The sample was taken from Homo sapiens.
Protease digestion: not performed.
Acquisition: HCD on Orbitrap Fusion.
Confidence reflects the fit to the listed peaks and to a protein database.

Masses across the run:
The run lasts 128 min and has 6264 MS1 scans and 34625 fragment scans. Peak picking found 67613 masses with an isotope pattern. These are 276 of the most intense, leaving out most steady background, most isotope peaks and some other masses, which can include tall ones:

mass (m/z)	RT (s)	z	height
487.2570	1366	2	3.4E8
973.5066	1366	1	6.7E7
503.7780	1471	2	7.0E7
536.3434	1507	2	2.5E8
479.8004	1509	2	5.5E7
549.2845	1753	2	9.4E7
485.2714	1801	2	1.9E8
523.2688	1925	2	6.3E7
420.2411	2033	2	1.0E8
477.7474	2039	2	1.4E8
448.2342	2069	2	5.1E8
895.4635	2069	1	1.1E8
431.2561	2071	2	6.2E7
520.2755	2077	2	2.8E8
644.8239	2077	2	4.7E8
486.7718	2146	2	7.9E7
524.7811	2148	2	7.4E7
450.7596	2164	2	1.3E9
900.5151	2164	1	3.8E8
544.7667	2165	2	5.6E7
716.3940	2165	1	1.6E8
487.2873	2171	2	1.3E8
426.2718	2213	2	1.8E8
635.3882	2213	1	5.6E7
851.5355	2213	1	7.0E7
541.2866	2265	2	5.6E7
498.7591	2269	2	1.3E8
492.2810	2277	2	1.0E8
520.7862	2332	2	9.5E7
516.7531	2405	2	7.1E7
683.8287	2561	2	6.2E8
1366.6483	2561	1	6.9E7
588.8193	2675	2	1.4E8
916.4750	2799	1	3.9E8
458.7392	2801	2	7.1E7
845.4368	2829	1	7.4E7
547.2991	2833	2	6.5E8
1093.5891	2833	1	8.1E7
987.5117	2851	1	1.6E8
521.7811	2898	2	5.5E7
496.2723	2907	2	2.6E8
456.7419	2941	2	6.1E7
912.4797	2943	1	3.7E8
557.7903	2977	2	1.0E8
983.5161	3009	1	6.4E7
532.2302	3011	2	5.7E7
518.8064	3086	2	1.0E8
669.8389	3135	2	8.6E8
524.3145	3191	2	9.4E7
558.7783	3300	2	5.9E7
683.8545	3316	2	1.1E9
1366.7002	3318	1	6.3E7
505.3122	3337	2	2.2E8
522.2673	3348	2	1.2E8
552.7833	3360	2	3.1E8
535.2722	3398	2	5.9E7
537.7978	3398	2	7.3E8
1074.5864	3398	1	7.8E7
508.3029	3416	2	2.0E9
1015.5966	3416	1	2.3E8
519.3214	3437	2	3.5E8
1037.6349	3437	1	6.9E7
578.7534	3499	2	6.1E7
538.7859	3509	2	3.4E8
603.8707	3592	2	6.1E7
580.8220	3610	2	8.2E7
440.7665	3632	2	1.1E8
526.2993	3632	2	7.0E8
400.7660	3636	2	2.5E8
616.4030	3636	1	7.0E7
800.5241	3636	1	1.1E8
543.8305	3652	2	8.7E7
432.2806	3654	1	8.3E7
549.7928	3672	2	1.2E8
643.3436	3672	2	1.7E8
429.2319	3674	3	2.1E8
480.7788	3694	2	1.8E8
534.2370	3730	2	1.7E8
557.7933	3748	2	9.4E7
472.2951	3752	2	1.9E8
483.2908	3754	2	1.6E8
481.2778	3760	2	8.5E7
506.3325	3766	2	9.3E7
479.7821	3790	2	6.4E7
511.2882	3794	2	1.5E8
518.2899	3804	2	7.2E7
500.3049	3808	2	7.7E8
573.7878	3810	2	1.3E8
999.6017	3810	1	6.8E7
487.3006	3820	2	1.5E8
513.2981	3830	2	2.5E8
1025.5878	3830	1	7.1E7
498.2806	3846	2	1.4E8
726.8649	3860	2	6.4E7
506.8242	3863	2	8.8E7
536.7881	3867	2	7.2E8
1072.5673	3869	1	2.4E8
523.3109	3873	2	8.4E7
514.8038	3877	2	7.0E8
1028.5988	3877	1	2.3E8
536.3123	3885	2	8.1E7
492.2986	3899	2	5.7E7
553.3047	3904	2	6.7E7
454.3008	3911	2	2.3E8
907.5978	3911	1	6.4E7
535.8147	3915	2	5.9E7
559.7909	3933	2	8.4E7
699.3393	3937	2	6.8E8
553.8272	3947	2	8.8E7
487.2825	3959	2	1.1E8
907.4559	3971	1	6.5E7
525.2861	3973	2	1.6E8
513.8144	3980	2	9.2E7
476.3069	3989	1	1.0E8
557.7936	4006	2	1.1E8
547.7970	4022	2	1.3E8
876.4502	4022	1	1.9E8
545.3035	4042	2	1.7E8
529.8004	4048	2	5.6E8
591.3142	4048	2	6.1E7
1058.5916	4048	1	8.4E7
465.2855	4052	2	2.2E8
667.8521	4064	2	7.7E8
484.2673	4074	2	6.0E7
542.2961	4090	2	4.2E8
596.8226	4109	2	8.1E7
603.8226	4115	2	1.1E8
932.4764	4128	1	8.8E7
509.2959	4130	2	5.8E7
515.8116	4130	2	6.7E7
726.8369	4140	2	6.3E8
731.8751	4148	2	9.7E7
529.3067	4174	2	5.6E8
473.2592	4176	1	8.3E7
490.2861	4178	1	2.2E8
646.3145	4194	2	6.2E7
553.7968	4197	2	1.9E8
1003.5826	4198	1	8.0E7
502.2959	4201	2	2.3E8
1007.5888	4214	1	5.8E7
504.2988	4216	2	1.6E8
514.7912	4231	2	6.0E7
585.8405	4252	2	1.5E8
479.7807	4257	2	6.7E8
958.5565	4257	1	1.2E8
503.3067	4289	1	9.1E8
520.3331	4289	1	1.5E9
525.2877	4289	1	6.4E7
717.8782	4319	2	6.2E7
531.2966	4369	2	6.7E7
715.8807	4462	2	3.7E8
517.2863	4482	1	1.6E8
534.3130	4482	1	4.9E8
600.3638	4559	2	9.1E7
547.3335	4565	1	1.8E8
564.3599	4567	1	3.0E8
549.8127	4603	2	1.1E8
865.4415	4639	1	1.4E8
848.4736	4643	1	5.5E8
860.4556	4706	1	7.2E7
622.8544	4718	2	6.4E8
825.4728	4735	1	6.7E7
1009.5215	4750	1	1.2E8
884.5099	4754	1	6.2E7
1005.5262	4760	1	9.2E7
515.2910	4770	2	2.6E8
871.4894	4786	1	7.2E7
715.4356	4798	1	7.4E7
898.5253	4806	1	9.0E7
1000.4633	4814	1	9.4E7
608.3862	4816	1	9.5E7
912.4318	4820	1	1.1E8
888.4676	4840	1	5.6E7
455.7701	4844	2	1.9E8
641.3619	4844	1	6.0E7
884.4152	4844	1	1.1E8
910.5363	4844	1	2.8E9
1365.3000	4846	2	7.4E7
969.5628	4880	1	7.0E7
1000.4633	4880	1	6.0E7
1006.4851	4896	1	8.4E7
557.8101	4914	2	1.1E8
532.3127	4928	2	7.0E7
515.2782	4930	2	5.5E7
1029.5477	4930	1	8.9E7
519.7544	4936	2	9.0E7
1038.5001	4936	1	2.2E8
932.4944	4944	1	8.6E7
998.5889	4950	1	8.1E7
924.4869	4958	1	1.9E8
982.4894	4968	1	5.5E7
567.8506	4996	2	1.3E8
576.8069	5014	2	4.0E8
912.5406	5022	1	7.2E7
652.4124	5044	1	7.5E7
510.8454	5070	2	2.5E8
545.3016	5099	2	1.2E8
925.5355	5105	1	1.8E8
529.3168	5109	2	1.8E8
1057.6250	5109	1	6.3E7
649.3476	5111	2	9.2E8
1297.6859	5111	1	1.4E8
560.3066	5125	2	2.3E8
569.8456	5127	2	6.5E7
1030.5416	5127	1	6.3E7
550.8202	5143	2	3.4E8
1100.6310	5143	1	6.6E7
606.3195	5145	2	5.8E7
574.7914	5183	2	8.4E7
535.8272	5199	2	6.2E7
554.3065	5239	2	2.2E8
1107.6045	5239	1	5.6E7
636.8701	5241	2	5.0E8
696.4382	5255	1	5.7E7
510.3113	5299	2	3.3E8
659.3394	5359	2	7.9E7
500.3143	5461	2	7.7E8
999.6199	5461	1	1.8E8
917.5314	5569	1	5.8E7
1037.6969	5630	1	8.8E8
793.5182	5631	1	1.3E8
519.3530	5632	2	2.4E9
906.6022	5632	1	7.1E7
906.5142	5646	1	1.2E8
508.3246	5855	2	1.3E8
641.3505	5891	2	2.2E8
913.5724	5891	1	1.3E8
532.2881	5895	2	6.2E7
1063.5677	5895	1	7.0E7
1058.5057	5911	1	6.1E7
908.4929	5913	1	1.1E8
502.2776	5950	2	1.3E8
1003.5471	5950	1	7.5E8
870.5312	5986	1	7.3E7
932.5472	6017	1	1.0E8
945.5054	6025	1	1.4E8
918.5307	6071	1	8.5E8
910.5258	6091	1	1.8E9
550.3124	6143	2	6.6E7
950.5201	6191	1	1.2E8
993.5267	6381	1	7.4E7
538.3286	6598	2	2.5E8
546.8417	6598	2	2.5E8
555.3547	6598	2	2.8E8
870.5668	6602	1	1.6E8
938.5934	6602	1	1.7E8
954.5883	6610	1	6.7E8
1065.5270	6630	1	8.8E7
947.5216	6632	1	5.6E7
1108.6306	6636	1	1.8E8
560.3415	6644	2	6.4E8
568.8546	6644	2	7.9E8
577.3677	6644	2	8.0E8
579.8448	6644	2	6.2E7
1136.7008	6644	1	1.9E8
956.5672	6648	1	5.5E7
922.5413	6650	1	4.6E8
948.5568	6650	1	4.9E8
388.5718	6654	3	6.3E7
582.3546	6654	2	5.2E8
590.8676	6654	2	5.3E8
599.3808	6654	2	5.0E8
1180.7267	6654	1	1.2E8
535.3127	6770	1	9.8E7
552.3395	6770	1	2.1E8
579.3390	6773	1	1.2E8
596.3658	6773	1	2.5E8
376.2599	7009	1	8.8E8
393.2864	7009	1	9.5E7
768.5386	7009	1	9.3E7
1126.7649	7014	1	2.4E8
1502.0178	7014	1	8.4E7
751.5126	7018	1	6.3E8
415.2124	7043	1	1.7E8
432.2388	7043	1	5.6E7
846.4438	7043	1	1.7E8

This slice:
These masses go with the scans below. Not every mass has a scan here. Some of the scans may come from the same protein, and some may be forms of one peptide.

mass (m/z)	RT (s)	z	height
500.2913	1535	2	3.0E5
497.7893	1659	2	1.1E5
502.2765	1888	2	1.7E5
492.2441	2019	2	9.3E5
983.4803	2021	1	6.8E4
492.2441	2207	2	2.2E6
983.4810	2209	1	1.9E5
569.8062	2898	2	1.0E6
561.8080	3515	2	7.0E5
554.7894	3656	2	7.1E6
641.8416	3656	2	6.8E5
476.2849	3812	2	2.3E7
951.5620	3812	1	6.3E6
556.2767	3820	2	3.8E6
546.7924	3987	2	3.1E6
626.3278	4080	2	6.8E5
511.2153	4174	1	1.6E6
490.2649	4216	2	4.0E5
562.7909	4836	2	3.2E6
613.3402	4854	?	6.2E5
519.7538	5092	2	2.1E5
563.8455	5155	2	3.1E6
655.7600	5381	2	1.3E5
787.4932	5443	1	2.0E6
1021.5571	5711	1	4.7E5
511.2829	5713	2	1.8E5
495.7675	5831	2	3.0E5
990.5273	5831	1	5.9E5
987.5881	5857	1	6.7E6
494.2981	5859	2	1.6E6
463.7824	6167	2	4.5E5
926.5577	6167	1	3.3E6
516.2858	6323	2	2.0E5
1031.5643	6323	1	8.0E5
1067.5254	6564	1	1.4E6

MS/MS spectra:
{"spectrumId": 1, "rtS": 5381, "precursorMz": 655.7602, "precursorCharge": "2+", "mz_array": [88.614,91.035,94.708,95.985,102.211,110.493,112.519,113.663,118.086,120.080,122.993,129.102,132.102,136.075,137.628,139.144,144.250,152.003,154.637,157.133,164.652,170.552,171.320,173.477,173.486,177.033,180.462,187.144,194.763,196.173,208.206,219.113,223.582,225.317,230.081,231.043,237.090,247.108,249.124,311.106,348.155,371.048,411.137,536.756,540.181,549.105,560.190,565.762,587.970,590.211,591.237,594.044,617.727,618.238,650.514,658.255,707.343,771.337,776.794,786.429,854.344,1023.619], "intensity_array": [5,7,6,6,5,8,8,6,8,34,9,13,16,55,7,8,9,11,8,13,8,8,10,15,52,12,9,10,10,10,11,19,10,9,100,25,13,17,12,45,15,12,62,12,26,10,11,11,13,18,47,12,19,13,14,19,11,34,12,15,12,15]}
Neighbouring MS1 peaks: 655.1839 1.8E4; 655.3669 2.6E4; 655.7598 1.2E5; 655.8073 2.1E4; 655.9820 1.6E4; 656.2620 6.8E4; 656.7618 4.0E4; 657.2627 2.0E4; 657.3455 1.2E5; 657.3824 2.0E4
Sequence: not identified

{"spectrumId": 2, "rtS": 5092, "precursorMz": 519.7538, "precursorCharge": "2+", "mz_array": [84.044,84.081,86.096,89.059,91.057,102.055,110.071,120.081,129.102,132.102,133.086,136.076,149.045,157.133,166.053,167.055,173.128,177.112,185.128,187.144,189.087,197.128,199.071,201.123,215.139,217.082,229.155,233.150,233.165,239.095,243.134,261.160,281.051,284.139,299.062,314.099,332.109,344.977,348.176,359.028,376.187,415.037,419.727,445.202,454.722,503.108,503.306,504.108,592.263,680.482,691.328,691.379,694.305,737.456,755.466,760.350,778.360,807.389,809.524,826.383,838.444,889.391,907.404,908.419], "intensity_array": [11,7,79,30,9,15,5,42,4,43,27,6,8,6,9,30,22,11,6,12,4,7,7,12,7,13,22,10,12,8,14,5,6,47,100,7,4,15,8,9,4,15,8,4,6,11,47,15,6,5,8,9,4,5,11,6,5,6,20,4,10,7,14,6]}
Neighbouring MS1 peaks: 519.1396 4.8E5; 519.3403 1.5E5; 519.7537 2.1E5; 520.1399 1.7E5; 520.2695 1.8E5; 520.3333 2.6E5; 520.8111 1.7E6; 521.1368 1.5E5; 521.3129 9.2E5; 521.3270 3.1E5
Sequence: FLDSEVSEL
Probability: 99%
Other candidates: none close
Protein: Condensin complex subunit 3 (NCAPG, Q9BPX3)
What each peak is: y1 = 132.10, y3 = 348.18, b2 = 261.16, b3 = 376.19, b5 = 592.26, b6 = 691.33, b7 = 778.36, b8 = 907.40, y2-H2O = 243.13, b7-H2O = 760.35, b8-H2O = 889.39, a2 = 233.17, int DSE-H2O = 314.10, int DSE = 332.11, immonium E-H2O = 84.04, immonium L/I = 86.10, immonium E = 102.06, immonium F = 120.08

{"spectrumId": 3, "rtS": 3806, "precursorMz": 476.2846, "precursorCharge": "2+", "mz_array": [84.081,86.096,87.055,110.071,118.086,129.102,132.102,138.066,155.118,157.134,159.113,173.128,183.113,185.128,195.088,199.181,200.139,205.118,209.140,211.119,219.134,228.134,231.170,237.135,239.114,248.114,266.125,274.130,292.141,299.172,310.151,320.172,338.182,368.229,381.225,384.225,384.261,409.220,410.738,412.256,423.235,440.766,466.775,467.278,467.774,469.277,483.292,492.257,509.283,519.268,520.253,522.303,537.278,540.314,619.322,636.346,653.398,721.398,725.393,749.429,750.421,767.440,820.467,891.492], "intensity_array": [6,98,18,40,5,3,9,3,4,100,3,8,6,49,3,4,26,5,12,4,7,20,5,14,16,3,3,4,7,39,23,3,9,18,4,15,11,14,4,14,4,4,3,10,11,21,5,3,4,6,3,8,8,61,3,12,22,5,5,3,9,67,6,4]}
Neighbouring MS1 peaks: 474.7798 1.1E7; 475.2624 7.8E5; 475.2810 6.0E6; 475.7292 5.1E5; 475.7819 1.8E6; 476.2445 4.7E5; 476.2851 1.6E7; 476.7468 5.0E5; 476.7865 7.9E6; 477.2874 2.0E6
Sequence: ALNIATHVL
Probability: 99%
Other candidates: none close
Protein: tRNA (cytidine(32)/guanosine(34)-2'-O)-methyltransferase (FTSJ1, Q9UET6)
What each peak is: y1 = 132.10, y2 = 231.17, y3 = 368.23, y4 = 469.28, y5 = 540.31, y6 = 653.40, y7 = 767.44, y7 2+ = 384.23, y8 2+ = 440.77, b2 = 185.13, b3 = 299.17, b4 = 412.26, b5 = 483.29, b7 = 721.40, b8 = 820.47, b8 2+ = 410.74, y5-H2O = 522.30, y7-H2O = 749.43, y7-NH3 = 750.42, a2 = 157.13, a4 = 384.26, parent-H2O 2+ = 467.28, parent-NH3 2+ = 467.77, int LN-CO = 200.14, int HV-CO = 209.14, int TH-CO = 211.12, int LN = 228.13, int HV = 237.14, int TH = 239.11, int ATH-H2O = 292.14, int ATH = 310.15, int THV-H2O = 320.17, int THV = 338.18, int ATHV = 409.22, int IATH = 423.24, immonium L/I = 86.10, immonium N = 87.06, immonium H = 110.07

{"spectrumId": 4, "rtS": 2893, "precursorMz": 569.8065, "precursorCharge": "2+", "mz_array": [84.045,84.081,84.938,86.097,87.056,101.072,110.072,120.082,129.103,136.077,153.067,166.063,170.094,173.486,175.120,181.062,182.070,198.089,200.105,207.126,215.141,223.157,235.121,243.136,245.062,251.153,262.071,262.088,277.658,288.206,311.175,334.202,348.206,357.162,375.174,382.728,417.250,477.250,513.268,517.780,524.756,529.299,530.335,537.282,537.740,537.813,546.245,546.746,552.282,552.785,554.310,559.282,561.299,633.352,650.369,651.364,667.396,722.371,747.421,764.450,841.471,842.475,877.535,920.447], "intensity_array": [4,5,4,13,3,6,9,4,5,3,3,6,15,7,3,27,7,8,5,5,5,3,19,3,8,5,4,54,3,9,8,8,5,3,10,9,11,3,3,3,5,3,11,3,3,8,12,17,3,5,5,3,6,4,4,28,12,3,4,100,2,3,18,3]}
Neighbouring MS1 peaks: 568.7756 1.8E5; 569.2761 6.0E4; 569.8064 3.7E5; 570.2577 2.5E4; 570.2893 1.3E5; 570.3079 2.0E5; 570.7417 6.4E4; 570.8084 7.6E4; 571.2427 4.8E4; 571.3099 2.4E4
Sequence: NM[+15.9949]LPHLERI
Probability: 99%
Other candidates: none close
Protein: Tigger transposable element-derived protein 6 (TIGD6, Q17RP2)
What each peak is: y2 = 288.21, y3 = 417.25, y4 = 530.34, y5 = 667.40, y5 2+ = 334.20, y6 = 764.45, y6 2+ = 382.73, y7 = 877.54, b2 = 262.09, b3 = 375.17, b6 = 722.37, y5-NH3 = 650.37, y6-NH3 = 747.42, b2-CH4SO = 198.09, b2-NH3 = 245.06, b3-CH4SO = 311.18, b3-H2O = 357.16, a1 = 87.06, parent-CH4SO 2+ = 537.81, parent-NH3 2+ = 561.30, int PH-CO = 207.13, int LE-CO = 215.14, int HL-CO = 223.16, int PH = 235.12, int LE = 243.14, int HL = 251.15, int LPH = 348.21, int PHLE = 477.25, int PHLER = 633.35, immonium E-H2O = 84.05, immonium L/I = 86.10, immonium H = 110.07

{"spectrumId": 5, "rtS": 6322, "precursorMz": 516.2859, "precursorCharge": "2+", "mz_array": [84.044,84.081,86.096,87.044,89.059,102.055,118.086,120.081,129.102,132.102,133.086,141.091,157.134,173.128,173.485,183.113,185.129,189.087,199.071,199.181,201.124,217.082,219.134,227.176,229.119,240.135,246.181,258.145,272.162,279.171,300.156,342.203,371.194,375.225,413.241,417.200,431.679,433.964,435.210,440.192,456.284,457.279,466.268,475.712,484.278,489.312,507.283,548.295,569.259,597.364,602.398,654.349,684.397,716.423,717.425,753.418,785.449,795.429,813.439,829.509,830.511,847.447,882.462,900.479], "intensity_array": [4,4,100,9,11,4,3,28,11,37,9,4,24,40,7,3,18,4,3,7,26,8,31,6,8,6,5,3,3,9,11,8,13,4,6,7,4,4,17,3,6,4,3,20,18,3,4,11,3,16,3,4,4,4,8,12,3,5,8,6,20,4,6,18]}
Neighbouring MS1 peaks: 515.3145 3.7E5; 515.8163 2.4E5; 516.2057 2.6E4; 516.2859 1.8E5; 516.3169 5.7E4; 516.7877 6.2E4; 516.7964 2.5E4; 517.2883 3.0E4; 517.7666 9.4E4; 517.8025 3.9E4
Sequence: ALADILSESL
Probability: 99%
Other candidates: none close
Protein: TELO2-interacting protein 1 homolog (TTI1, O43156)
What each peak is: y1 = 132.10, y2 = 219.13, y4 = 435.21, y5 = 548.30, y8 = 847.45, b2 = 185.13, b4 = 371.19, b5 = 484.28, b6 = 597.36, b7 = 684.40, b8 = 813.44, b9 = 900.48, y2-H2O = 201.12, y4-H2O = 417.20, b5-H2O = 466.27, b8-H2O = 795.43, b9-H2O = 882.46, a2 = 157.13, a5 = 456.28, a8 = 785.45, parent-H2O 2+ = 507.28, int SE-CO = 189.09, int SE-H2O = 199.07, int IL-CO = 199.18, int SE = 217.08, int IL = 227.18, int DI = 229.12, int LAD = 300.16, int DIL = 342.20, int LADI = 413.24, immonium E-H2O = 84.04, immonium L/I = 86.10, immonium E = 102.06

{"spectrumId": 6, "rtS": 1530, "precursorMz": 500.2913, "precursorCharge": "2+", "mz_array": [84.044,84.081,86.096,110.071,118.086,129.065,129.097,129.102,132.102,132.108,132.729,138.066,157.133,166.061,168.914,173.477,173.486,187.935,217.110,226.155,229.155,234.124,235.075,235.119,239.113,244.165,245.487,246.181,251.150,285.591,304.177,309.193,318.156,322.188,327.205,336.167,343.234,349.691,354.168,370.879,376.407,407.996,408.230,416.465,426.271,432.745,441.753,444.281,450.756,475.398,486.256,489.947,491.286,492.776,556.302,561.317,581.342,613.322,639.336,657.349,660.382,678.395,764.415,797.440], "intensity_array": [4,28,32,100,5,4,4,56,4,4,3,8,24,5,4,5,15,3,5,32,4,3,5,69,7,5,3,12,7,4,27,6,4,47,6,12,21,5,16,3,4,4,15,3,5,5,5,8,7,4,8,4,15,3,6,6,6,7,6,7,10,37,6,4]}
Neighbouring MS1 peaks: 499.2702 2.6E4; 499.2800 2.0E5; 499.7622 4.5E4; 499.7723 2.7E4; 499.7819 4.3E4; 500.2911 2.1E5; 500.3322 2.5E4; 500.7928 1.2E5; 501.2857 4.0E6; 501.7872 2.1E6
Sequence: ALHPHTPKV
Probability: 99%
Other candidates: none close
Protein: TELO2-interacting protein 1 homolog (TTI1, O43156)
What each peak is: y1 = 118.09, y2 = 246.18, y3 = 343.23, y4 = 444.28, y5 = 581.34, y6 = 678.40, y7 2+ = 408.23, b3 = 322.19, b5 = 556.30, b6 = 657.35, b8 2+ = 441.75, y2-NH3 = 229.16, y4-H2O = 426.27, y6-H2O = 660.38, y7-H2O = 797.44, b3-H2O = 304.18, b6-H2O = 639.34, b8-H2O 2+ = 432.75, a2 = 157.13, parent-H2O 2+ = 491.29, int PK = 226.16, int HP = 235.12, int HT = 239.11, int LH = 251.15, int TPK-H2O = 309.19, int PHT-H2O = 318.16, int TPK = 327.21, int PHT = 336.17, int PHTPK = 561.32, immonium K-NH3 = 84.08, immonium L/I = 86.10, immonium H = 110.07

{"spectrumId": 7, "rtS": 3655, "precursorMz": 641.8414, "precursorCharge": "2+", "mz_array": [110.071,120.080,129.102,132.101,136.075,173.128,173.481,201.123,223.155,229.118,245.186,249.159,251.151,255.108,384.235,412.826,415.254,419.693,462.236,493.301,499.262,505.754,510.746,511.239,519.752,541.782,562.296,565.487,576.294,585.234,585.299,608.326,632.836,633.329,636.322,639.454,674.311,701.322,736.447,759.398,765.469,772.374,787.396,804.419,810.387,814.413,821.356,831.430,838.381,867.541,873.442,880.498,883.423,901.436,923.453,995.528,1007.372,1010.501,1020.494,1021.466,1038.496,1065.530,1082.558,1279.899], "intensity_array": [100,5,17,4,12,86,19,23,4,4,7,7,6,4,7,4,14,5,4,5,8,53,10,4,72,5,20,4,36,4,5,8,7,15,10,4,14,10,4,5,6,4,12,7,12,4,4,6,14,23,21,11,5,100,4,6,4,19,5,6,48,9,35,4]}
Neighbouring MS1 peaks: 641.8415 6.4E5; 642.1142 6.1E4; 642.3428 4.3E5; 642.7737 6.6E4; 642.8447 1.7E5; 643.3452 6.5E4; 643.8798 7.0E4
Sequence: SLSDDRLNHLL
Probability: 99%
Other candidates: none close
Protein: Mitochondrial chaperone BCS1 (BCS1L, Q9Y276)
What each peak is: y1 = 132.10, y2 = 245.19, y6 = 765.47, y7 = 880.50, y8 = 995.53, y9 = 1082.56, y9 2+ = 541.78, b2 = 201.12, b6 = 674.31, b7 = 787.40, b8 = 901.44, b9 = 1038.50, b9 2+ = 519.75, b10 2+ = 576.29, y9-NH3 = 1065.53, b8-H2O = 883.42, b9-H2O = 1020.49, b9-NH3 = 1021.47, b9-H2O 2+ = 510.75, b9-NH3 2+ = 511.24, a2 = 173.13, a7 = 759.40, a8 = 873.44, a9 = 1010.50, parent-H2O 2+ = 632.84, parent-NH3 2+ = 633.33, int HL-CO = 223.16, int HL = 251.15, int RLN = 384.24, int DRLN = 499.26, immonium H = 110.07

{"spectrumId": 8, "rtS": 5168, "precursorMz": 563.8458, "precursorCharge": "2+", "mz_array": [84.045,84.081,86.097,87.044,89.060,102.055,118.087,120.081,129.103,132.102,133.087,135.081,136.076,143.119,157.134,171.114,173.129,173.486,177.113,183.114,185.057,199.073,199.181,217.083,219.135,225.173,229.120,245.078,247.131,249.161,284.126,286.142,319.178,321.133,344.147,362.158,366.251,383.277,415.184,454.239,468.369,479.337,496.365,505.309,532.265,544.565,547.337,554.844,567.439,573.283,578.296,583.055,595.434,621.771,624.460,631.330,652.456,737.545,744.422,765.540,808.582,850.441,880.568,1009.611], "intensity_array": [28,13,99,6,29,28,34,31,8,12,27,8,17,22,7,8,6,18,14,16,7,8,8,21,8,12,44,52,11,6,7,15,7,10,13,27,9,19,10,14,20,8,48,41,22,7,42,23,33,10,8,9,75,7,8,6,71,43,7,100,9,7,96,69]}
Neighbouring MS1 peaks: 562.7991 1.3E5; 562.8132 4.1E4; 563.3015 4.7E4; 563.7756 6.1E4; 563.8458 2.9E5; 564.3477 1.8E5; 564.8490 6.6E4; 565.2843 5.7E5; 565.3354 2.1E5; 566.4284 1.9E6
Sequence: RLLLVGIDEV
Probability: 99%
Other candidates: none close
Protein: AP-4 complex subunit beta-1 (AP4B1, Q9Y6B7)
What each peak is: y1 = 118.09, y2 = 247.13, y3 = 362.16, y5 = 532.27, y6 = 631.33, y7 = 744.42, b3 = 383.28, b4 = 496.37, b5 = 595.43, b6 = 652.46, b7 = 765.54, b8 = 880.57, b9 = 1009.61, b9 2+ = 505.31, y2-H2O = 229.12, y3-H2O = 344.15, b3-NH3 = 366.25, b4-NH3 = 479.34, a4 = 468.37, a5 = 567.44, a6 = 624.46, a7 = 737.55, parent-H2O 2+ = 554.84, int GI-CO = 143.12, int GI = 171.11, int DE-CO = 217.08, int DE = 245.08, int GID = 286.14, int GIDE = 415.18, immonium E-H2O = 84.05, immonium L/I = 86.10, immonium E = 102.06

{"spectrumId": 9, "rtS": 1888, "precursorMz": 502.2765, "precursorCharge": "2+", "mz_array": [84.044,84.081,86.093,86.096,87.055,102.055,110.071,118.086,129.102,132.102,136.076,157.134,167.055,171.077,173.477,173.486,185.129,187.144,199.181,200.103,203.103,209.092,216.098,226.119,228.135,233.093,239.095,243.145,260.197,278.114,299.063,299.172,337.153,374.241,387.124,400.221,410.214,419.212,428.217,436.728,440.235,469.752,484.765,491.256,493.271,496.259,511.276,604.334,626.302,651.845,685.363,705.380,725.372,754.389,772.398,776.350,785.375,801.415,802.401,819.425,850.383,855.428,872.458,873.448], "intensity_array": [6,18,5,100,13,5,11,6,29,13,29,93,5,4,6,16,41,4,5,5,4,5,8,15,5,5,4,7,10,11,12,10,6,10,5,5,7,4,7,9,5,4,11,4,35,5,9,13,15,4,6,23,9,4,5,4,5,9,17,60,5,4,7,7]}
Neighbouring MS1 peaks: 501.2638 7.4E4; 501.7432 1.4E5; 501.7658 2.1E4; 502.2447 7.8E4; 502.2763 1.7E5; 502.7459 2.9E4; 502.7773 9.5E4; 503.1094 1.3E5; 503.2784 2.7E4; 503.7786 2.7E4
Sequence: ALNTTENKL
Probability: 99%
Other candidates: none close
Protein: M-phase phosphoprotein 9 (MPHOSPH9, Q99550)
What each peak is: y1 = 132.10, y2 = 260.20, y3 = 374.24, y5 = 604.33, y6 = 705.38, y7 = 819.43, y7 2+ = 410.21, b2 = 185.13, b3 = 299.17, b4 = 400.22, b8 = 872.46, b8 2+ = 436.73, y7-H2O = 801.42, y7-NH3 = 802.40, b8-NH3 = 855.43, b8-NH3 2+ = 428.22, a2 = 157.13, parent-H2O 2+ = 493.27, int TT = 203.10, int NT = 216.10, int LN = 228.14, int NK = 243.15, immonium E-H2O = 84.04, immonium K-NH3 = 84.08, immonium L/I = 86.10, immonium N = 87.06, immonium E = 102.06

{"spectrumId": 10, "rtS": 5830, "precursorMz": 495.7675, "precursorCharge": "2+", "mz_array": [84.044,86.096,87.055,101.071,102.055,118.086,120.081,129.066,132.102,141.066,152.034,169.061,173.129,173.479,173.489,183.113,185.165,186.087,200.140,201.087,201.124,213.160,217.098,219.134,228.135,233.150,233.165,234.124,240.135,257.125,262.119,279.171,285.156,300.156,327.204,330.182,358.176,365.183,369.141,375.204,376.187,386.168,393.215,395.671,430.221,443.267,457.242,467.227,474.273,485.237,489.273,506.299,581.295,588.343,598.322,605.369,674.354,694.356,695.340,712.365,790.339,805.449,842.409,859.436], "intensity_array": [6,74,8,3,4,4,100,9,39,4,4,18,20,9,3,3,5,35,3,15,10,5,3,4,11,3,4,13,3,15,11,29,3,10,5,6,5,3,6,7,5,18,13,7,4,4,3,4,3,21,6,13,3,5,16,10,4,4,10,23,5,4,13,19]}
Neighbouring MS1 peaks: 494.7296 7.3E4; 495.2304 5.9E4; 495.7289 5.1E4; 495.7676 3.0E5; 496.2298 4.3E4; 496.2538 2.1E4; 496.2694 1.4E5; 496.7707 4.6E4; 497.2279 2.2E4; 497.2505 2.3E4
Sequence: GQAEVLNFL
Probability: 99%
Other candidates: none close
Protein: AP-4 complex subunit beta-1 (AP4B1, Q9Y6B7)
What each peak is: y1 = 132.10, y2 = 279.17, y3 = 393.22, y4 = 506.30, y5 = 605.37, y7 = 805.45, b2 = 186.09, b3 = 257.13, b4 = 386.17, b5 = 485.24, b6 = 598.32, b7 = 712.37, b8 = 859.44, y3-H2O = 375.20, y3-NH3 = 376.19, y4-NH3 = 489.27, y5-NH3 = 588.34, b2-NH3 = 169.06, b4-NH3 = 369.14, b5-H2O = 467.23, b6-NH3 = 581.30, b7-H2O = 694.36, b7-NH3 = 695.34, b8-NH3 = 842.41, a4 = 358.18, a5 = 457.24, int VL-CO = 185.17, int LN-CO = 200.14, int AE = 201.09, int VL = 213.16, int LN = 228.14, int NF-CO = 234.12, int NF = 262.12, int AEV = 300.16, int VLN = 327.20, int VLNF = 474.27, immonium E-H2O = 84.04, immonium L/I = 86.10, immonium N = 87.06, immonium Q = 101.07, immonium E = 102.06, immonium F = 120.08

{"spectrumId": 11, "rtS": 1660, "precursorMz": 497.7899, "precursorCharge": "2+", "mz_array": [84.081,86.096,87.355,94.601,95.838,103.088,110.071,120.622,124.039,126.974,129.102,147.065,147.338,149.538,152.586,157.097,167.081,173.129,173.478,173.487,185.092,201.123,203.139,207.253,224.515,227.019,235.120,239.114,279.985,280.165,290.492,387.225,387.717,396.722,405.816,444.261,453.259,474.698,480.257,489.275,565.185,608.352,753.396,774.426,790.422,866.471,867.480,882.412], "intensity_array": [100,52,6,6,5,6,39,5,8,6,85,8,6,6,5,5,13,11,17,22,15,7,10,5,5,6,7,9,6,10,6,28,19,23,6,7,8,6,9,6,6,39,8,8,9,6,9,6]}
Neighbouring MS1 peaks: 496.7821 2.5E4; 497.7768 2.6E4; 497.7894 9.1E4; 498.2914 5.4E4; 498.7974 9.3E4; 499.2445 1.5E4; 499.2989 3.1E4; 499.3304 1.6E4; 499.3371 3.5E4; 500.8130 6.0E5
Sequence: KLQTHPSLA
Probability: 99%
Other candidates: none close
Protein: MyoD family inhibitor (MDFI, Q99750)
What each peak is: y2 = 203.14, y4 = 387.23, y7 = 753.40, y8 = 866.47, b5 = 608.35, b7 2+ = 396.72, b8 2+ = 453.26, b7-H2O = 774.43, b7-H2O 2+ = 387.72, b8-H2O 2+ = 444.26, parent-NH3 2+ = 489.28, int LQTH = 480.26, immonium K-NH3 = 84.08, immonium L/I = 86.10, immonium H = 110.07

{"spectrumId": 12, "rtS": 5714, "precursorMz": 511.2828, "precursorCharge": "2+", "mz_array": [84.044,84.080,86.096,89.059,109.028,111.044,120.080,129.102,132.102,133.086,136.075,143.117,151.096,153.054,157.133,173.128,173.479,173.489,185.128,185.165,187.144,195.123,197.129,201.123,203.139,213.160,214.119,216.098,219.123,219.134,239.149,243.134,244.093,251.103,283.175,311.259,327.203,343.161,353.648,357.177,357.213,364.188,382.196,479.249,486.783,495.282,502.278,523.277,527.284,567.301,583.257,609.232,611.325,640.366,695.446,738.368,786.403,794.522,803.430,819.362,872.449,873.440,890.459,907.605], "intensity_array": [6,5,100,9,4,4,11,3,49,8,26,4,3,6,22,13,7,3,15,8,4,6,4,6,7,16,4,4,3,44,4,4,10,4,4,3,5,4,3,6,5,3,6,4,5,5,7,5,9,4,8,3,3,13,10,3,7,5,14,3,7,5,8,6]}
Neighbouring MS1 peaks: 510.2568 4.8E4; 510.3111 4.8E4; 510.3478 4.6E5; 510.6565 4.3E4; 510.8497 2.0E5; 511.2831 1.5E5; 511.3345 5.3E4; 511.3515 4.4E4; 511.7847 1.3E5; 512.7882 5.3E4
Sequence: ALVNELYSL
Probability: 99%
Other candidates: none close
Protein: AP-4 complex subunit beta-1 (AP4B1, Q9Y6B7)
What each peak is: y1 = 132.10, y2 = 219.13, y3 = 382.20, y4 = 495.28, y6 = 738.37, b2 = 185.13, b5 = 527.28, b6 = 640.37, b7 = 803.43, b8 = 890.46, y2-H2O = 201.12, y3-H2O = 364.19, b7-NH3 = 786.40, b8-H2O = 872.45, b8-NH3 = 873.44, a2 = 157.13, parent-H2O 2+ = 502.28, int LV-CO = 185.17, int LV = 213.16, int VN = 214.12, int NE-CO = 216.10, int EL = 243.13, int NE = 244.09, int YS = 251.10, int LVN = 327.20, int VNE = 343.16, int NEL = 357.18, immonium E-H2O = 84.04, immonium L/I = 86.10, immonium Y = 136.08

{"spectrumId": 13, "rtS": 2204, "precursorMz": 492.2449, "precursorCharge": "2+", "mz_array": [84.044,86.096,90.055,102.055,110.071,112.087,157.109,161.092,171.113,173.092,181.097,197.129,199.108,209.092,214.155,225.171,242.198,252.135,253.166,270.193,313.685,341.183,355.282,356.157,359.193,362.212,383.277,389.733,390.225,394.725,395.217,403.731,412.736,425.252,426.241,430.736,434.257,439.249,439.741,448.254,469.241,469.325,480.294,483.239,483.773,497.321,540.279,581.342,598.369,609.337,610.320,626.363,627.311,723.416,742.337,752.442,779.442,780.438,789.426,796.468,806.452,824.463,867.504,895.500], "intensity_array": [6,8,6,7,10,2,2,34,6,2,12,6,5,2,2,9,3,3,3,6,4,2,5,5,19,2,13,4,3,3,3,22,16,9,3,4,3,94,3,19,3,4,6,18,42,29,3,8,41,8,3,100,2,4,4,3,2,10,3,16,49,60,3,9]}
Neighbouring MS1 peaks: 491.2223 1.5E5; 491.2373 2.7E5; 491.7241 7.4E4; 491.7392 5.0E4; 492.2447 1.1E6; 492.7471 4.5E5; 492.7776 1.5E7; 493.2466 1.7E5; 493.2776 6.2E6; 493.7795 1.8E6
Sequence: QLDSALHEA
Probability: 90%
Other candidates: none close
Protein: M-phase phosphoprotein 9 (MPHOSPH9, Q99550)
What each peak is: y1 = 90.06, y3 = 356.16, y4 = 469.24, y5 = 540.28, y6 = 627.31, y7 = 742.34, b6-H2O = 610.32, a2 = 214.16, parent-H2O 2+ = 483.24, immonium E-H2O = 84.04, immonium L/I = 86.10, immonium E = 102.06, immonium H = 110.07
Looks chimeric with: RIINEPTAA, charge 2, m/z 492.78; its peaks: y2 = 161.09, b2 = 270.19, y4 = 359.19, b3 = 383.28, b4 = 497.32, b5 = 626.36, b6 = 723.42, b7 = 824.46, b8 = 895.50

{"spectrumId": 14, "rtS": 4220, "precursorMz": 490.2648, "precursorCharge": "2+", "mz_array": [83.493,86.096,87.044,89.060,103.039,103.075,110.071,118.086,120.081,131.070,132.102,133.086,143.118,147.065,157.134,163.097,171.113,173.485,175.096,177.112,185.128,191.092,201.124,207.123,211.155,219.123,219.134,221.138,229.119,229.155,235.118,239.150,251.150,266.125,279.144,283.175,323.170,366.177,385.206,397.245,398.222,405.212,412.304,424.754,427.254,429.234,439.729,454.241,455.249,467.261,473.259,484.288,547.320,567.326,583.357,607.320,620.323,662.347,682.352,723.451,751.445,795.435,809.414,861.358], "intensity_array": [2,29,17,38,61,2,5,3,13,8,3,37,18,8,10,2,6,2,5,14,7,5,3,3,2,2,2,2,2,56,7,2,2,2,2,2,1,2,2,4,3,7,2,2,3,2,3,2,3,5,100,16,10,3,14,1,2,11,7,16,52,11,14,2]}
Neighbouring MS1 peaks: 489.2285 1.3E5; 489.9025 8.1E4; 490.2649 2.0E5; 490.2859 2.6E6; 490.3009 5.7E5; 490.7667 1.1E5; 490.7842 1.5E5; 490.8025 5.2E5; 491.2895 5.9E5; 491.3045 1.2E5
Sequence: GLFDARTSL
Probability: 98%
Other candidates: none close
Protein: Arf-GAP domain and FG repeat-containing protein 2 (AGFG2, O95081)
What each peak is: y1 = 132.10, y2 = 219.13, y5 = 547.32, y6 = 662.35, y7 = 809.41, y7 2+ = 405.21, b2 = 171.11, y2-H2O = 201.12, a2 = 143.12, immonium L/I = 86.10, immonium F = 120.08

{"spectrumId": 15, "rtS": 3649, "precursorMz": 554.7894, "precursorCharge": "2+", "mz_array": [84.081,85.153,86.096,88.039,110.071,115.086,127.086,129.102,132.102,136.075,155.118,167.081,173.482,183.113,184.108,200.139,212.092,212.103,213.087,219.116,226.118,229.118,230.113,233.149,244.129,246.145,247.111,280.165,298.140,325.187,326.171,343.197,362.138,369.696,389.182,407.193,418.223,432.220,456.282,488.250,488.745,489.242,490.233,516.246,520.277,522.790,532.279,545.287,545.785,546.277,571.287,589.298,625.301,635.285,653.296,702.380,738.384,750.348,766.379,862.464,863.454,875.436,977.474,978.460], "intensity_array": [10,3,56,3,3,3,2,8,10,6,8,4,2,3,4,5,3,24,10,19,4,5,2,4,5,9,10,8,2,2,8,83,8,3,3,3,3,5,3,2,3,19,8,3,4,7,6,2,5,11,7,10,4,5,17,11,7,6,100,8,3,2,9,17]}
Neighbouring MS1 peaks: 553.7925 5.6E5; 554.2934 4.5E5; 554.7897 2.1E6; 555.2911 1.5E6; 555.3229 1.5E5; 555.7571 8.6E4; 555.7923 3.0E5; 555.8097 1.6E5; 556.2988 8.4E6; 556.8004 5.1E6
Sequence: M[+15.9949]VDKYIPNI
Probability: 99%
Other candidates: none close
Protein: Condensin-2 complex subunit D3 (NCAPD3, P42695)
What each peak is: y1 = 132.10, y2 = 246.15, y3 = 343.20, y4 = 456.28, y7 = 862.46, b2 = 247.11, b3 = 362.14, b4 = 490.23, b5 = 653.30, b6 = 766.38, b7 2+ = 432.22, b8 = 977.47, b8 2+ = 489.24, y2-NH3 = 229.12, y3-H2O = 325.19, y3-NH3 = 326.17, b2-CH4SO = 183.11, b3-CH4SO = 298.14, b5-CH4SO = 589.30, b5-H2O = 635.29, b6-CH4SO = 702.38, a2 = 219.12, a5 = 625.30, a6 = 738.38, parent-CH4SO 2+ = 522.79, parent-H2O 2+ = 545.79, parent-NH3 2+ = 546.28, int PN-CO = 184.11, int PN = 212.10, int DK = 244.13, int DKY = 407.19, int YIPN = 488.25, int DKYI = 520.28, immonium K-NH3 = 84.08, immonium L/I = 86.10, immonium D = 88.04, immonium Y = 136.08

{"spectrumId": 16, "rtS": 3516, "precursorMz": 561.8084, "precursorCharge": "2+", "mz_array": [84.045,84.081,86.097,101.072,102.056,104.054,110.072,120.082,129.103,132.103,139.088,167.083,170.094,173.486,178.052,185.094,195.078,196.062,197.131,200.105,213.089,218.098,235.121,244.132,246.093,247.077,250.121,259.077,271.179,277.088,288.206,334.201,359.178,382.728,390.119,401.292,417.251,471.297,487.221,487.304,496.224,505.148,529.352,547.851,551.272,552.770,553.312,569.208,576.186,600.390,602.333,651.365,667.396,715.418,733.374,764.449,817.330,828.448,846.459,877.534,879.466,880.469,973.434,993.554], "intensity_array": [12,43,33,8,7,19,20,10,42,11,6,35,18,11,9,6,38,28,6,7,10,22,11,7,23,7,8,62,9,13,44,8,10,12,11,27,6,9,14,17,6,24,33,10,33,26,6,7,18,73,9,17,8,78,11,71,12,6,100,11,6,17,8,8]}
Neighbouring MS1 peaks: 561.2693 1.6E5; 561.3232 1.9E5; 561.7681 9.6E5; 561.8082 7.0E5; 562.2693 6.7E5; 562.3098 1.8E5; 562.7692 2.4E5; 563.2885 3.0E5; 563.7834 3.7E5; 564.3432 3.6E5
Against scan 4, this peptide measures about 16.00 Da lighter. Recurring here: that scan's y2, y3, y5, y5 2+, y6, y6 2+ and y7. Moved by the same mass: that scan's b2 to 246.09, b3 to 359.18.
Sequence: NMLPHLERI
Probability: 99%
Other candidates: none close
Protein: Tigger transposable element-derived protein 6 (TIGD6, Q17RP2)
What each peak is: y1 = 132.10, y2 = 288.21, y3 = 417.25, y5 = 667.40, y5 2+ = 334.20, y6 = 764.45, y6 2+ = 382.73, y7 = 877.53, b2 = 246.09, b3 = 359.18, y2-NH3 = 271.18, a2 = 218.10, immonium E-H2O = 84.05, immonium L/I = 86.10, immonium E = 102.06, immonium M = 104.05, immonium H = 110.07
Looks chimeric with: EM[+15.9949]MDAQLRL, charge 2, m/z 561.77; its peaks: b2 = 277.09, y3 = 401.29, y4 = 529.35, y5 = 600.39, y6 = 715.42, y7 = 846.46

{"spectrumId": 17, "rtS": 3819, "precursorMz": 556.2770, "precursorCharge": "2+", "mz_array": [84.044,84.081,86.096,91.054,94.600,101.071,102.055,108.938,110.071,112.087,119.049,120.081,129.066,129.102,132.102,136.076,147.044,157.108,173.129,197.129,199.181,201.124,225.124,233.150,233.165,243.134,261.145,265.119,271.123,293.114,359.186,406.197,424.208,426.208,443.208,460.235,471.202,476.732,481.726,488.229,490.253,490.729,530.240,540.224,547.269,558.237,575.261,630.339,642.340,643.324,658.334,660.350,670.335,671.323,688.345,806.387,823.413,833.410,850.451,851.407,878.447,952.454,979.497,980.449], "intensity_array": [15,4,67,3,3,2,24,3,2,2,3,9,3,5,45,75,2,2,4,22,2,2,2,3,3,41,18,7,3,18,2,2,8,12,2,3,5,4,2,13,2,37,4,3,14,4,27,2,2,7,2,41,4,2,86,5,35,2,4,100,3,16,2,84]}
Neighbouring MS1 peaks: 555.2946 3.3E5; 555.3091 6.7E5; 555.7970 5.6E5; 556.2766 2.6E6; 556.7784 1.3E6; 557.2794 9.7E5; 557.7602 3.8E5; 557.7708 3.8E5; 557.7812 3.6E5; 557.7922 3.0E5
Sequence: RMAESLYEI
Probability: 99%
Other candidates: none close
Protein: Transmembrane 9 superfamily member 1 (TM9SF1, O15321)
What each peak is: y1 = 132.10, y2 = 261.15, y3 = 424.21, b3 = 359.19, b4 = 488.23, b5 = 575.26, b6 = 688.35, b7 = 851.41, b7 2+ = 426.21, b8 = 980.45, b8 2+ = 490.73, y2-H2O = 243.13, y3-H2O = 406.20, y7-H2O = 806.39, b2-NH3 = 271.12, b4-NH3 = 471.20, b5-NH3 = 558.24, b6-H2O = 670.34, b6-NH3 = 671.32, b8-H2O 2+ = 481.73, a4 = 460.24, a6 = 660.35, a7 = 823.41, a8 = 952.45, parent-H2O 2+ = 547.27, int SL-CO = 173.13, int SL = 201.12, int YE-CO = 265.12, int YE = 293.11, immonium E-H2O = 84.04, immonium L/I = 86.10, immonium E = 102.06, immonium R-NH3 = 112.09, immonium Y = 136.08

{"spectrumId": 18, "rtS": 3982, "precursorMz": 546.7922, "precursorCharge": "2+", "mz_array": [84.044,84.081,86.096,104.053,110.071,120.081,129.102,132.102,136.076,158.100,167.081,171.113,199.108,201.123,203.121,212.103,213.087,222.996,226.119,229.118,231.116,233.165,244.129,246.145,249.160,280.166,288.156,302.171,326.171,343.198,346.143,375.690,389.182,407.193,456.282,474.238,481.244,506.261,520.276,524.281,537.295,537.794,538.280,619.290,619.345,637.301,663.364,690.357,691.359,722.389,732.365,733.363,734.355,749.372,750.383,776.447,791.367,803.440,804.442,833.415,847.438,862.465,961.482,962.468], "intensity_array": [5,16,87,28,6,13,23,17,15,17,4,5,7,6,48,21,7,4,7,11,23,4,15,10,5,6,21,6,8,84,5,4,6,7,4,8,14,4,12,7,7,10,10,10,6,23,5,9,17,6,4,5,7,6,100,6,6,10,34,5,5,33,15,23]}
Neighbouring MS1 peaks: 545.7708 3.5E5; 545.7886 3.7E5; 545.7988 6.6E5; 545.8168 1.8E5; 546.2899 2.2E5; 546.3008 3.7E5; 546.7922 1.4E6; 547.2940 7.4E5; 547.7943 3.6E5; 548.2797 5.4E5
Compared with scan 15, the neutral mass is about 15.99 Da lighter. Recurring here: that scan's y1, y2, y3, y4 and y7. Shifted by that mass: that scan's b2 to 231.12, b3 to 346.14, b4 to 474.24, b5 to 637.30, b6 to 750.38.
Sequence: MVDKYIPNI
Probability: 99%
Other candidates: none close
Protein: Condensin-2 complex subunit D3 (NCAPD3, P42695)
What each peak is: y1 = 132.10, y2 = 246.15, y3 = 343.20, y4 = 456.28, y5 = 619.35, y7 = 862.47, b2 = 231.12, b3 = 346.14, b4 = 474.24, b5 = 637.30, b6 = 750.38, b7 = 847.44, b8 = 961.48, b8 2+ = 481.24, y2-NH3 = 229.12, y3-NH3 = 326.17, b5-H2O = 619.29, b6-NH3 = 733.36, a2 = 203.12, a6 = 722.39, parent-NH3 2+ = 538.28, int PN = 212.10, int DK = 244.13, int DKY = 407.19, int VDKY = 506.26, int DKYI = 520.28, immonium K-NH3 = 84.08, immonium L/I = 86.10, immonium M = 104.05, immonium Y = 136.08

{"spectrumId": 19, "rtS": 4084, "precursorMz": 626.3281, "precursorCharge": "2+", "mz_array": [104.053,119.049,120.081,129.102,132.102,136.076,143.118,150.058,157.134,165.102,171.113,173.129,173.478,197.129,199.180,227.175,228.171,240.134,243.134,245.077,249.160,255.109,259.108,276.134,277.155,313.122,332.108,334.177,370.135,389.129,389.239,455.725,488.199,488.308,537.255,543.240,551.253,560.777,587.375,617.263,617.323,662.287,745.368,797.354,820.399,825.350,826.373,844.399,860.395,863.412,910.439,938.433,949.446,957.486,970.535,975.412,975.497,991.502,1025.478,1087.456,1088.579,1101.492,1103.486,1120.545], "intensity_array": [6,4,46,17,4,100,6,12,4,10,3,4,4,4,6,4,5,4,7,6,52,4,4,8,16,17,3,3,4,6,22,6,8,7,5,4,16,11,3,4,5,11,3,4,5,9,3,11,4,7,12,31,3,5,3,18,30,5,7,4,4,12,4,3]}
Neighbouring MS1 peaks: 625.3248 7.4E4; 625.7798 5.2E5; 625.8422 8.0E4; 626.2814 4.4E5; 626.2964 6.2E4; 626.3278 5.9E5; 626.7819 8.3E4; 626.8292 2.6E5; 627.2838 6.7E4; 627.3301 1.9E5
Sequence: YLGSEDVVKEL
Probability: 99%
Other candidates: none close
Protein: AP-4 complex subunit beta-1 (AP4B1, Q9Y6B7)
What each peak is: y1 = 132.10, y3 = 389.24, y4 = 488.31, y5 = 587.38, y9 = 975.50, y10 = 1088.58, b2 = 277.16, b3 = 334.18, b8 = 863.41, b9 = 991.50, b10 = 1120.55, b10 2+ = 560.78, y2-H2O = 243.13, y9-H2O = 957.49, a2 = 249.16, parent-H2O 2+ = 617.32, int LG-CO = 143.12, int LG = 171.11, int VK = 228.17, int ED = 245.08, int SED = 332.11, int GSED = 389.13, immonium Y = 136.08
Looks chimeric with: FQDDRYLYM, charge 2, m/z 625.78; its peaks: y1 = 150.06, b2 = 276.13, y2 = 313.12, b5 = 662.29, y5 = 745.37, b6 = 825.35, y6 = 860.40, b7 = 938.43, b8 = 1101.49, y8 = 1103.49

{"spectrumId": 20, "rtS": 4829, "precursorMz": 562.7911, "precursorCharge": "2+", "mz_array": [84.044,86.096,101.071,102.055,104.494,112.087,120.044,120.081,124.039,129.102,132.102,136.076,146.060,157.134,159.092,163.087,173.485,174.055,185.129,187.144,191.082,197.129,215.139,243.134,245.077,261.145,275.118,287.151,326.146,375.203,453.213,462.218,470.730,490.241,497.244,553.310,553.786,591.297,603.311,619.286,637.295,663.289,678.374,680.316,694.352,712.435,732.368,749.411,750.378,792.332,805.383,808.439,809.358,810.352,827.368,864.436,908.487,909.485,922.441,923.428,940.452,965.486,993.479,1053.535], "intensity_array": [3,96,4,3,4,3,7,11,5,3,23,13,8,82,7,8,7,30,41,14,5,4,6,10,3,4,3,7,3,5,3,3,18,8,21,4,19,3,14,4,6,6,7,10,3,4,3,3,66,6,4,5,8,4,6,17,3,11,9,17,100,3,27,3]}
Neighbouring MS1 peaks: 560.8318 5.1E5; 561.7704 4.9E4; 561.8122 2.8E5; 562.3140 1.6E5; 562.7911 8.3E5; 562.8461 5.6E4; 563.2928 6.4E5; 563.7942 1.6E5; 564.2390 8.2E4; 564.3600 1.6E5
Sequence: no peptide assigned

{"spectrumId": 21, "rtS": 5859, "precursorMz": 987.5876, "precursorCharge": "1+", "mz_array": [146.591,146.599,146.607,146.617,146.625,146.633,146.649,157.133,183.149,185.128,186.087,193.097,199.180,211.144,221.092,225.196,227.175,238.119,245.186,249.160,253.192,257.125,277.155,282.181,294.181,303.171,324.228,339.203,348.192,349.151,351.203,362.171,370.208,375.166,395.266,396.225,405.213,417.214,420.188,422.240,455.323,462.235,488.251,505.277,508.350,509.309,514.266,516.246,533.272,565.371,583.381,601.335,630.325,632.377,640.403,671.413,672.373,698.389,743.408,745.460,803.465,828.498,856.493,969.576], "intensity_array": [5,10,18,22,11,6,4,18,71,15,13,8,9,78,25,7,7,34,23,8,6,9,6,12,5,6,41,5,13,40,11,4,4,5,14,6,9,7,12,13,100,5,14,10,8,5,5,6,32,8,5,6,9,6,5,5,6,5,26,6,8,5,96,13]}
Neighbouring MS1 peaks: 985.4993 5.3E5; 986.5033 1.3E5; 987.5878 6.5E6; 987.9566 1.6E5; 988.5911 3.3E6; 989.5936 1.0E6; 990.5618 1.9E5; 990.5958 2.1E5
Sequence: ALYGQPLLL
Probability: 99%
Other candidates: none close
Protein: Ubiquitin carboxyl-terminal hydrolase 4 (USP4, Q13107)
What each peak is: y2 = 245.19, y4 = 455.32, y5 = 583.38, y6 = 640.40, y7 = 803.47, b2 = 185.13, b3 = 348.19, b4 = 405.21, b5 = 533.27, b6 = 630.33, b7 = 743.41, b8 = 856.49, y2-H2O = 227.18, b5-NH3 = 516.25, a2 = 157.13, a5 = 505.28, a8 = 828.50, parent-H2O = 969.58, int PLL = 324.23, int QPL = 339.20, int YGQ = 349.15, int GQPL = 396.23, int LYGQ = 462.24

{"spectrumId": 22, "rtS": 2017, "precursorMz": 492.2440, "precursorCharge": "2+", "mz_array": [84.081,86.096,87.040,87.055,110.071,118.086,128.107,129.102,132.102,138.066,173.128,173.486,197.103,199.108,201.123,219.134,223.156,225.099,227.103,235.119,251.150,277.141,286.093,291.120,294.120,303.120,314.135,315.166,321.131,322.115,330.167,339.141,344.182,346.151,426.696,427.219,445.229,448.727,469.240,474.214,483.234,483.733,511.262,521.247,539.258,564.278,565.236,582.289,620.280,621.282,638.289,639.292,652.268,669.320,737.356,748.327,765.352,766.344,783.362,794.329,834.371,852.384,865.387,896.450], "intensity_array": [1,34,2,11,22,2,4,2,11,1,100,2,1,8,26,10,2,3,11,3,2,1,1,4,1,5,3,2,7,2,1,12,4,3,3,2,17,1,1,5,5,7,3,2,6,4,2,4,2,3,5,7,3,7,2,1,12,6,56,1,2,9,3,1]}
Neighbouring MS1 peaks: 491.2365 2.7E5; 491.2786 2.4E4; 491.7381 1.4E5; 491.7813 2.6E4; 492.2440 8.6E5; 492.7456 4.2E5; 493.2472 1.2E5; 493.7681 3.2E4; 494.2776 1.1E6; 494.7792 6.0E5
Sequence: SLNSHPESL
Probability: 99%
Other candidates: none close
Protein: ER degradation-enhancing alpha-mannosidase-like protein 3 (EDEM3, Q9BZQ6)
What each peak is: y1 = 132.10, y2 = 219.13, y4 = 445.23, y5 = 582.29, y6 = 669.32, y7 = 783.36, y8 = 896.45, y8 2+ = 448.73, b2 = 201.12, b3 = 315.17, b5 = 539.26, b7 = 765.35, b8 = 852.38, b8 2+ = 426.70, y3-H2O = 330.17, y4-H2O = 427.22, y5-H2O = 564.28, y7-NH3 = 766.34, b5-H2O = 521.25, b7-NH3 = 748.33, b8-H2O = 834.37, a2 = 173.13, a5 = 511.26, a7 = 737.36, parent-H2O 2+ = 483.23, parent-NH3 2+ = 483.73, int SH-CO = 197.10, int PE-CO = 199.11, int SH = 225.10, int PE = 227.10, int HP = 235.12, int PES = 314.14, int NSH-H2O = 321.13, int NSH = 339.14, immonium L/I = 86.10, immonium N = 87.06, immonium H = 110.07

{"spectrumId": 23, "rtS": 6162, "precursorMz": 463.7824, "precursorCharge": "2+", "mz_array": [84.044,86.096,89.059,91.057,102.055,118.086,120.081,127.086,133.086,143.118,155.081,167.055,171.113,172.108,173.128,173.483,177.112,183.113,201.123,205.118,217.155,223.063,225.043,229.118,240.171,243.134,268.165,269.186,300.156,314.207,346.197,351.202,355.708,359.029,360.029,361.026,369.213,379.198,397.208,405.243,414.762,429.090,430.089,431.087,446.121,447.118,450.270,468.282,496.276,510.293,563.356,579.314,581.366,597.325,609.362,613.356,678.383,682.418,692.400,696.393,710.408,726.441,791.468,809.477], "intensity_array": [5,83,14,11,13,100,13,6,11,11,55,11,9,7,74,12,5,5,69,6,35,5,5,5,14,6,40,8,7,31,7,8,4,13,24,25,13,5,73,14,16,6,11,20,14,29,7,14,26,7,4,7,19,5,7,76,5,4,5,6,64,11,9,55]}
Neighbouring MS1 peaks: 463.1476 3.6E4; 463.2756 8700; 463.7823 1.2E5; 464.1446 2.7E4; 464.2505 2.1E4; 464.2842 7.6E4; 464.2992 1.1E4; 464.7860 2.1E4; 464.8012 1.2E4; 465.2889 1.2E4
Sequence: SLLPGLEVV
Probability: 99%
Other candidates: none close
Protein: MyoD family inhibitor (MDFI, Q99750)
What each peak is: y1 = 118.09, y2 = 217.16, y3 = 346.20, y6 = 613.36, y7 = 726.44, b2 = 201.12, b3 = 314.21, b5 = 468.28, b6 = 581.37, b7 = 710.41, b8 = 809.48, b2-H2O = 183.11, b5-H2O = 450.27, b6-H2O = 563.36, b7-H2O = 692.40, b8-H2O = 791.47, a2 = 173.13, a7 = 682.42, int PG-CO = 127.09, int GL-CO = 143.12, int PG = 155.08, int GL = 171.11, int EV = 229.12, int LE = 243.13, int LPG = 268.17, int GLE = 300.16, int PGLE = 397.21, int PGLEV = 496.28, immonium E-H2O = 84.04, immonium L/I = 86.10, immonium E = 102.06

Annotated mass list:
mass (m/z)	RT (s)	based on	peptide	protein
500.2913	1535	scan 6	ALHPHTPKV	TTI1
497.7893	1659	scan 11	KLQTHPSLA	MDFI
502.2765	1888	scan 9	ALNTTENKL	MPHOSPH9
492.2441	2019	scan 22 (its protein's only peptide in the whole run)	SLNSHPESL	EDEM3 (rests on one peptide)
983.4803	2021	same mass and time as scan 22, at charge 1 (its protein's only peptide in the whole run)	SLNSHPESL	EDEM3 (rests on one peptide)
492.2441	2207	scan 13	QLDSALHEA	MPHOSPH9
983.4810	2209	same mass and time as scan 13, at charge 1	QLDSALHEA	MPHOSPH9
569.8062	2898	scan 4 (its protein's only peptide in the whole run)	NM[+15.9949]LPHLERI	TIGD6 (rests on one peptide)
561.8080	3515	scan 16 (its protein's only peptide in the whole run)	NMLPHLERI	TIGD6 (rests on one peptide)
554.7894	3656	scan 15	M[+15.9949]VDKYIPNI	NCAPD3
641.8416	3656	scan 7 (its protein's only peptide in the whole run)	SLSDDRLNHLL	BCS1L (rests on one peptide)
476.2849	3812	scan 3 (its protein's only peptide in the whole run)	ALNIATHVL	FTSJ1 (rests on one peptide)
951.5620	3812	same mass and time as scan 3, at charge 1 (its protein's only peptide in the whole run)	ALNIATHVL	FTSJ1 (rests on one peptide)
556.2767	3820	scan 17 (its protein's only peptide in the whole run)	RMAESLYEI	TM9SF1 (rests on one peptide)
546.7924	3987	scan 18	MVDKYIPNI	NCAPD3
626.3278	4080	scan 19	YLGSEDVVKEL	AP4B1
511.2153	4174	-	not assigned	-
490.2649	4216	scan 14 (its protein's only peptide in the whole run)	GLFDARTSL	AGFG2 (rests on one peptide)
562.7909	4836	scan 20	not assigned	-
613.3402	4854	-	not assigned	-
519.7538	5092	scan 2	FLDSEVSEL	NCAPG
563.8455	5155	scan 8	RLLLVGIDEV	AP4B1
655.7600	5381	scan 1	not assigned	-
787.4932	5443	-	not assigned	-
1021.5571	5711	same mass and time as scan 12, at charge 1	ALVNELYSL	AP4B1
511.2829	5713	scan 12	ALVNELYSL	AP4B1
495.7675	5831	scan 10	GQAEVLNFL	AP4B1
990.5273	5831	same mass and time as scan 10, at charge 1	GQAEVLNFL	AP4B1
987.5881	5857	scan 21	ALYGQPLLL	USP4
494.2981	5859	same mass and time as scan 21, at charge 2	ALYGQPLLL	USP4
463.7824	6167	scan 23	SLLPGLEVV	MDFI
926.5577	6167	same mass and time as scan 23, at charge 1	SLLPGLEVV	MDFI
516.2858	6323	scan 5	ALADILSESL	TTI1
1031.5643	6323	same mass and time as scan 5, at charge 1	ALADILSESL	TTI1
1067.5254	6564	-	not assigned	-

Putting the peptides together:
- Scans 5 and 6: 2 peptides of TELO2-interacting protein 1 homolog (TTI1, O43156). These scans cover residues 369-378 and 710-718 of its 1089 residues.
- Scans 8, 10, 12 and 19: 4 peptides of AP-4 complex subunit beta-1 (AP4B1, Q9Y6B7). These scans cover residues 3-13, 159-167, 214-222 and 520-529 of its 739 residues.
- Scans 9 and 13: 2 peptides of M-phase phosphoprotein 9 (MPHOSPH9, Q99550). These scans cover residues 649-657 and 765-773 of its 1183 residues.
- Scans 11 and 23: 2 peptides of MyoD family inhibitor (MDFI, Q99750). These scans cover residues 30-38 and 129-137 of its 246 residues.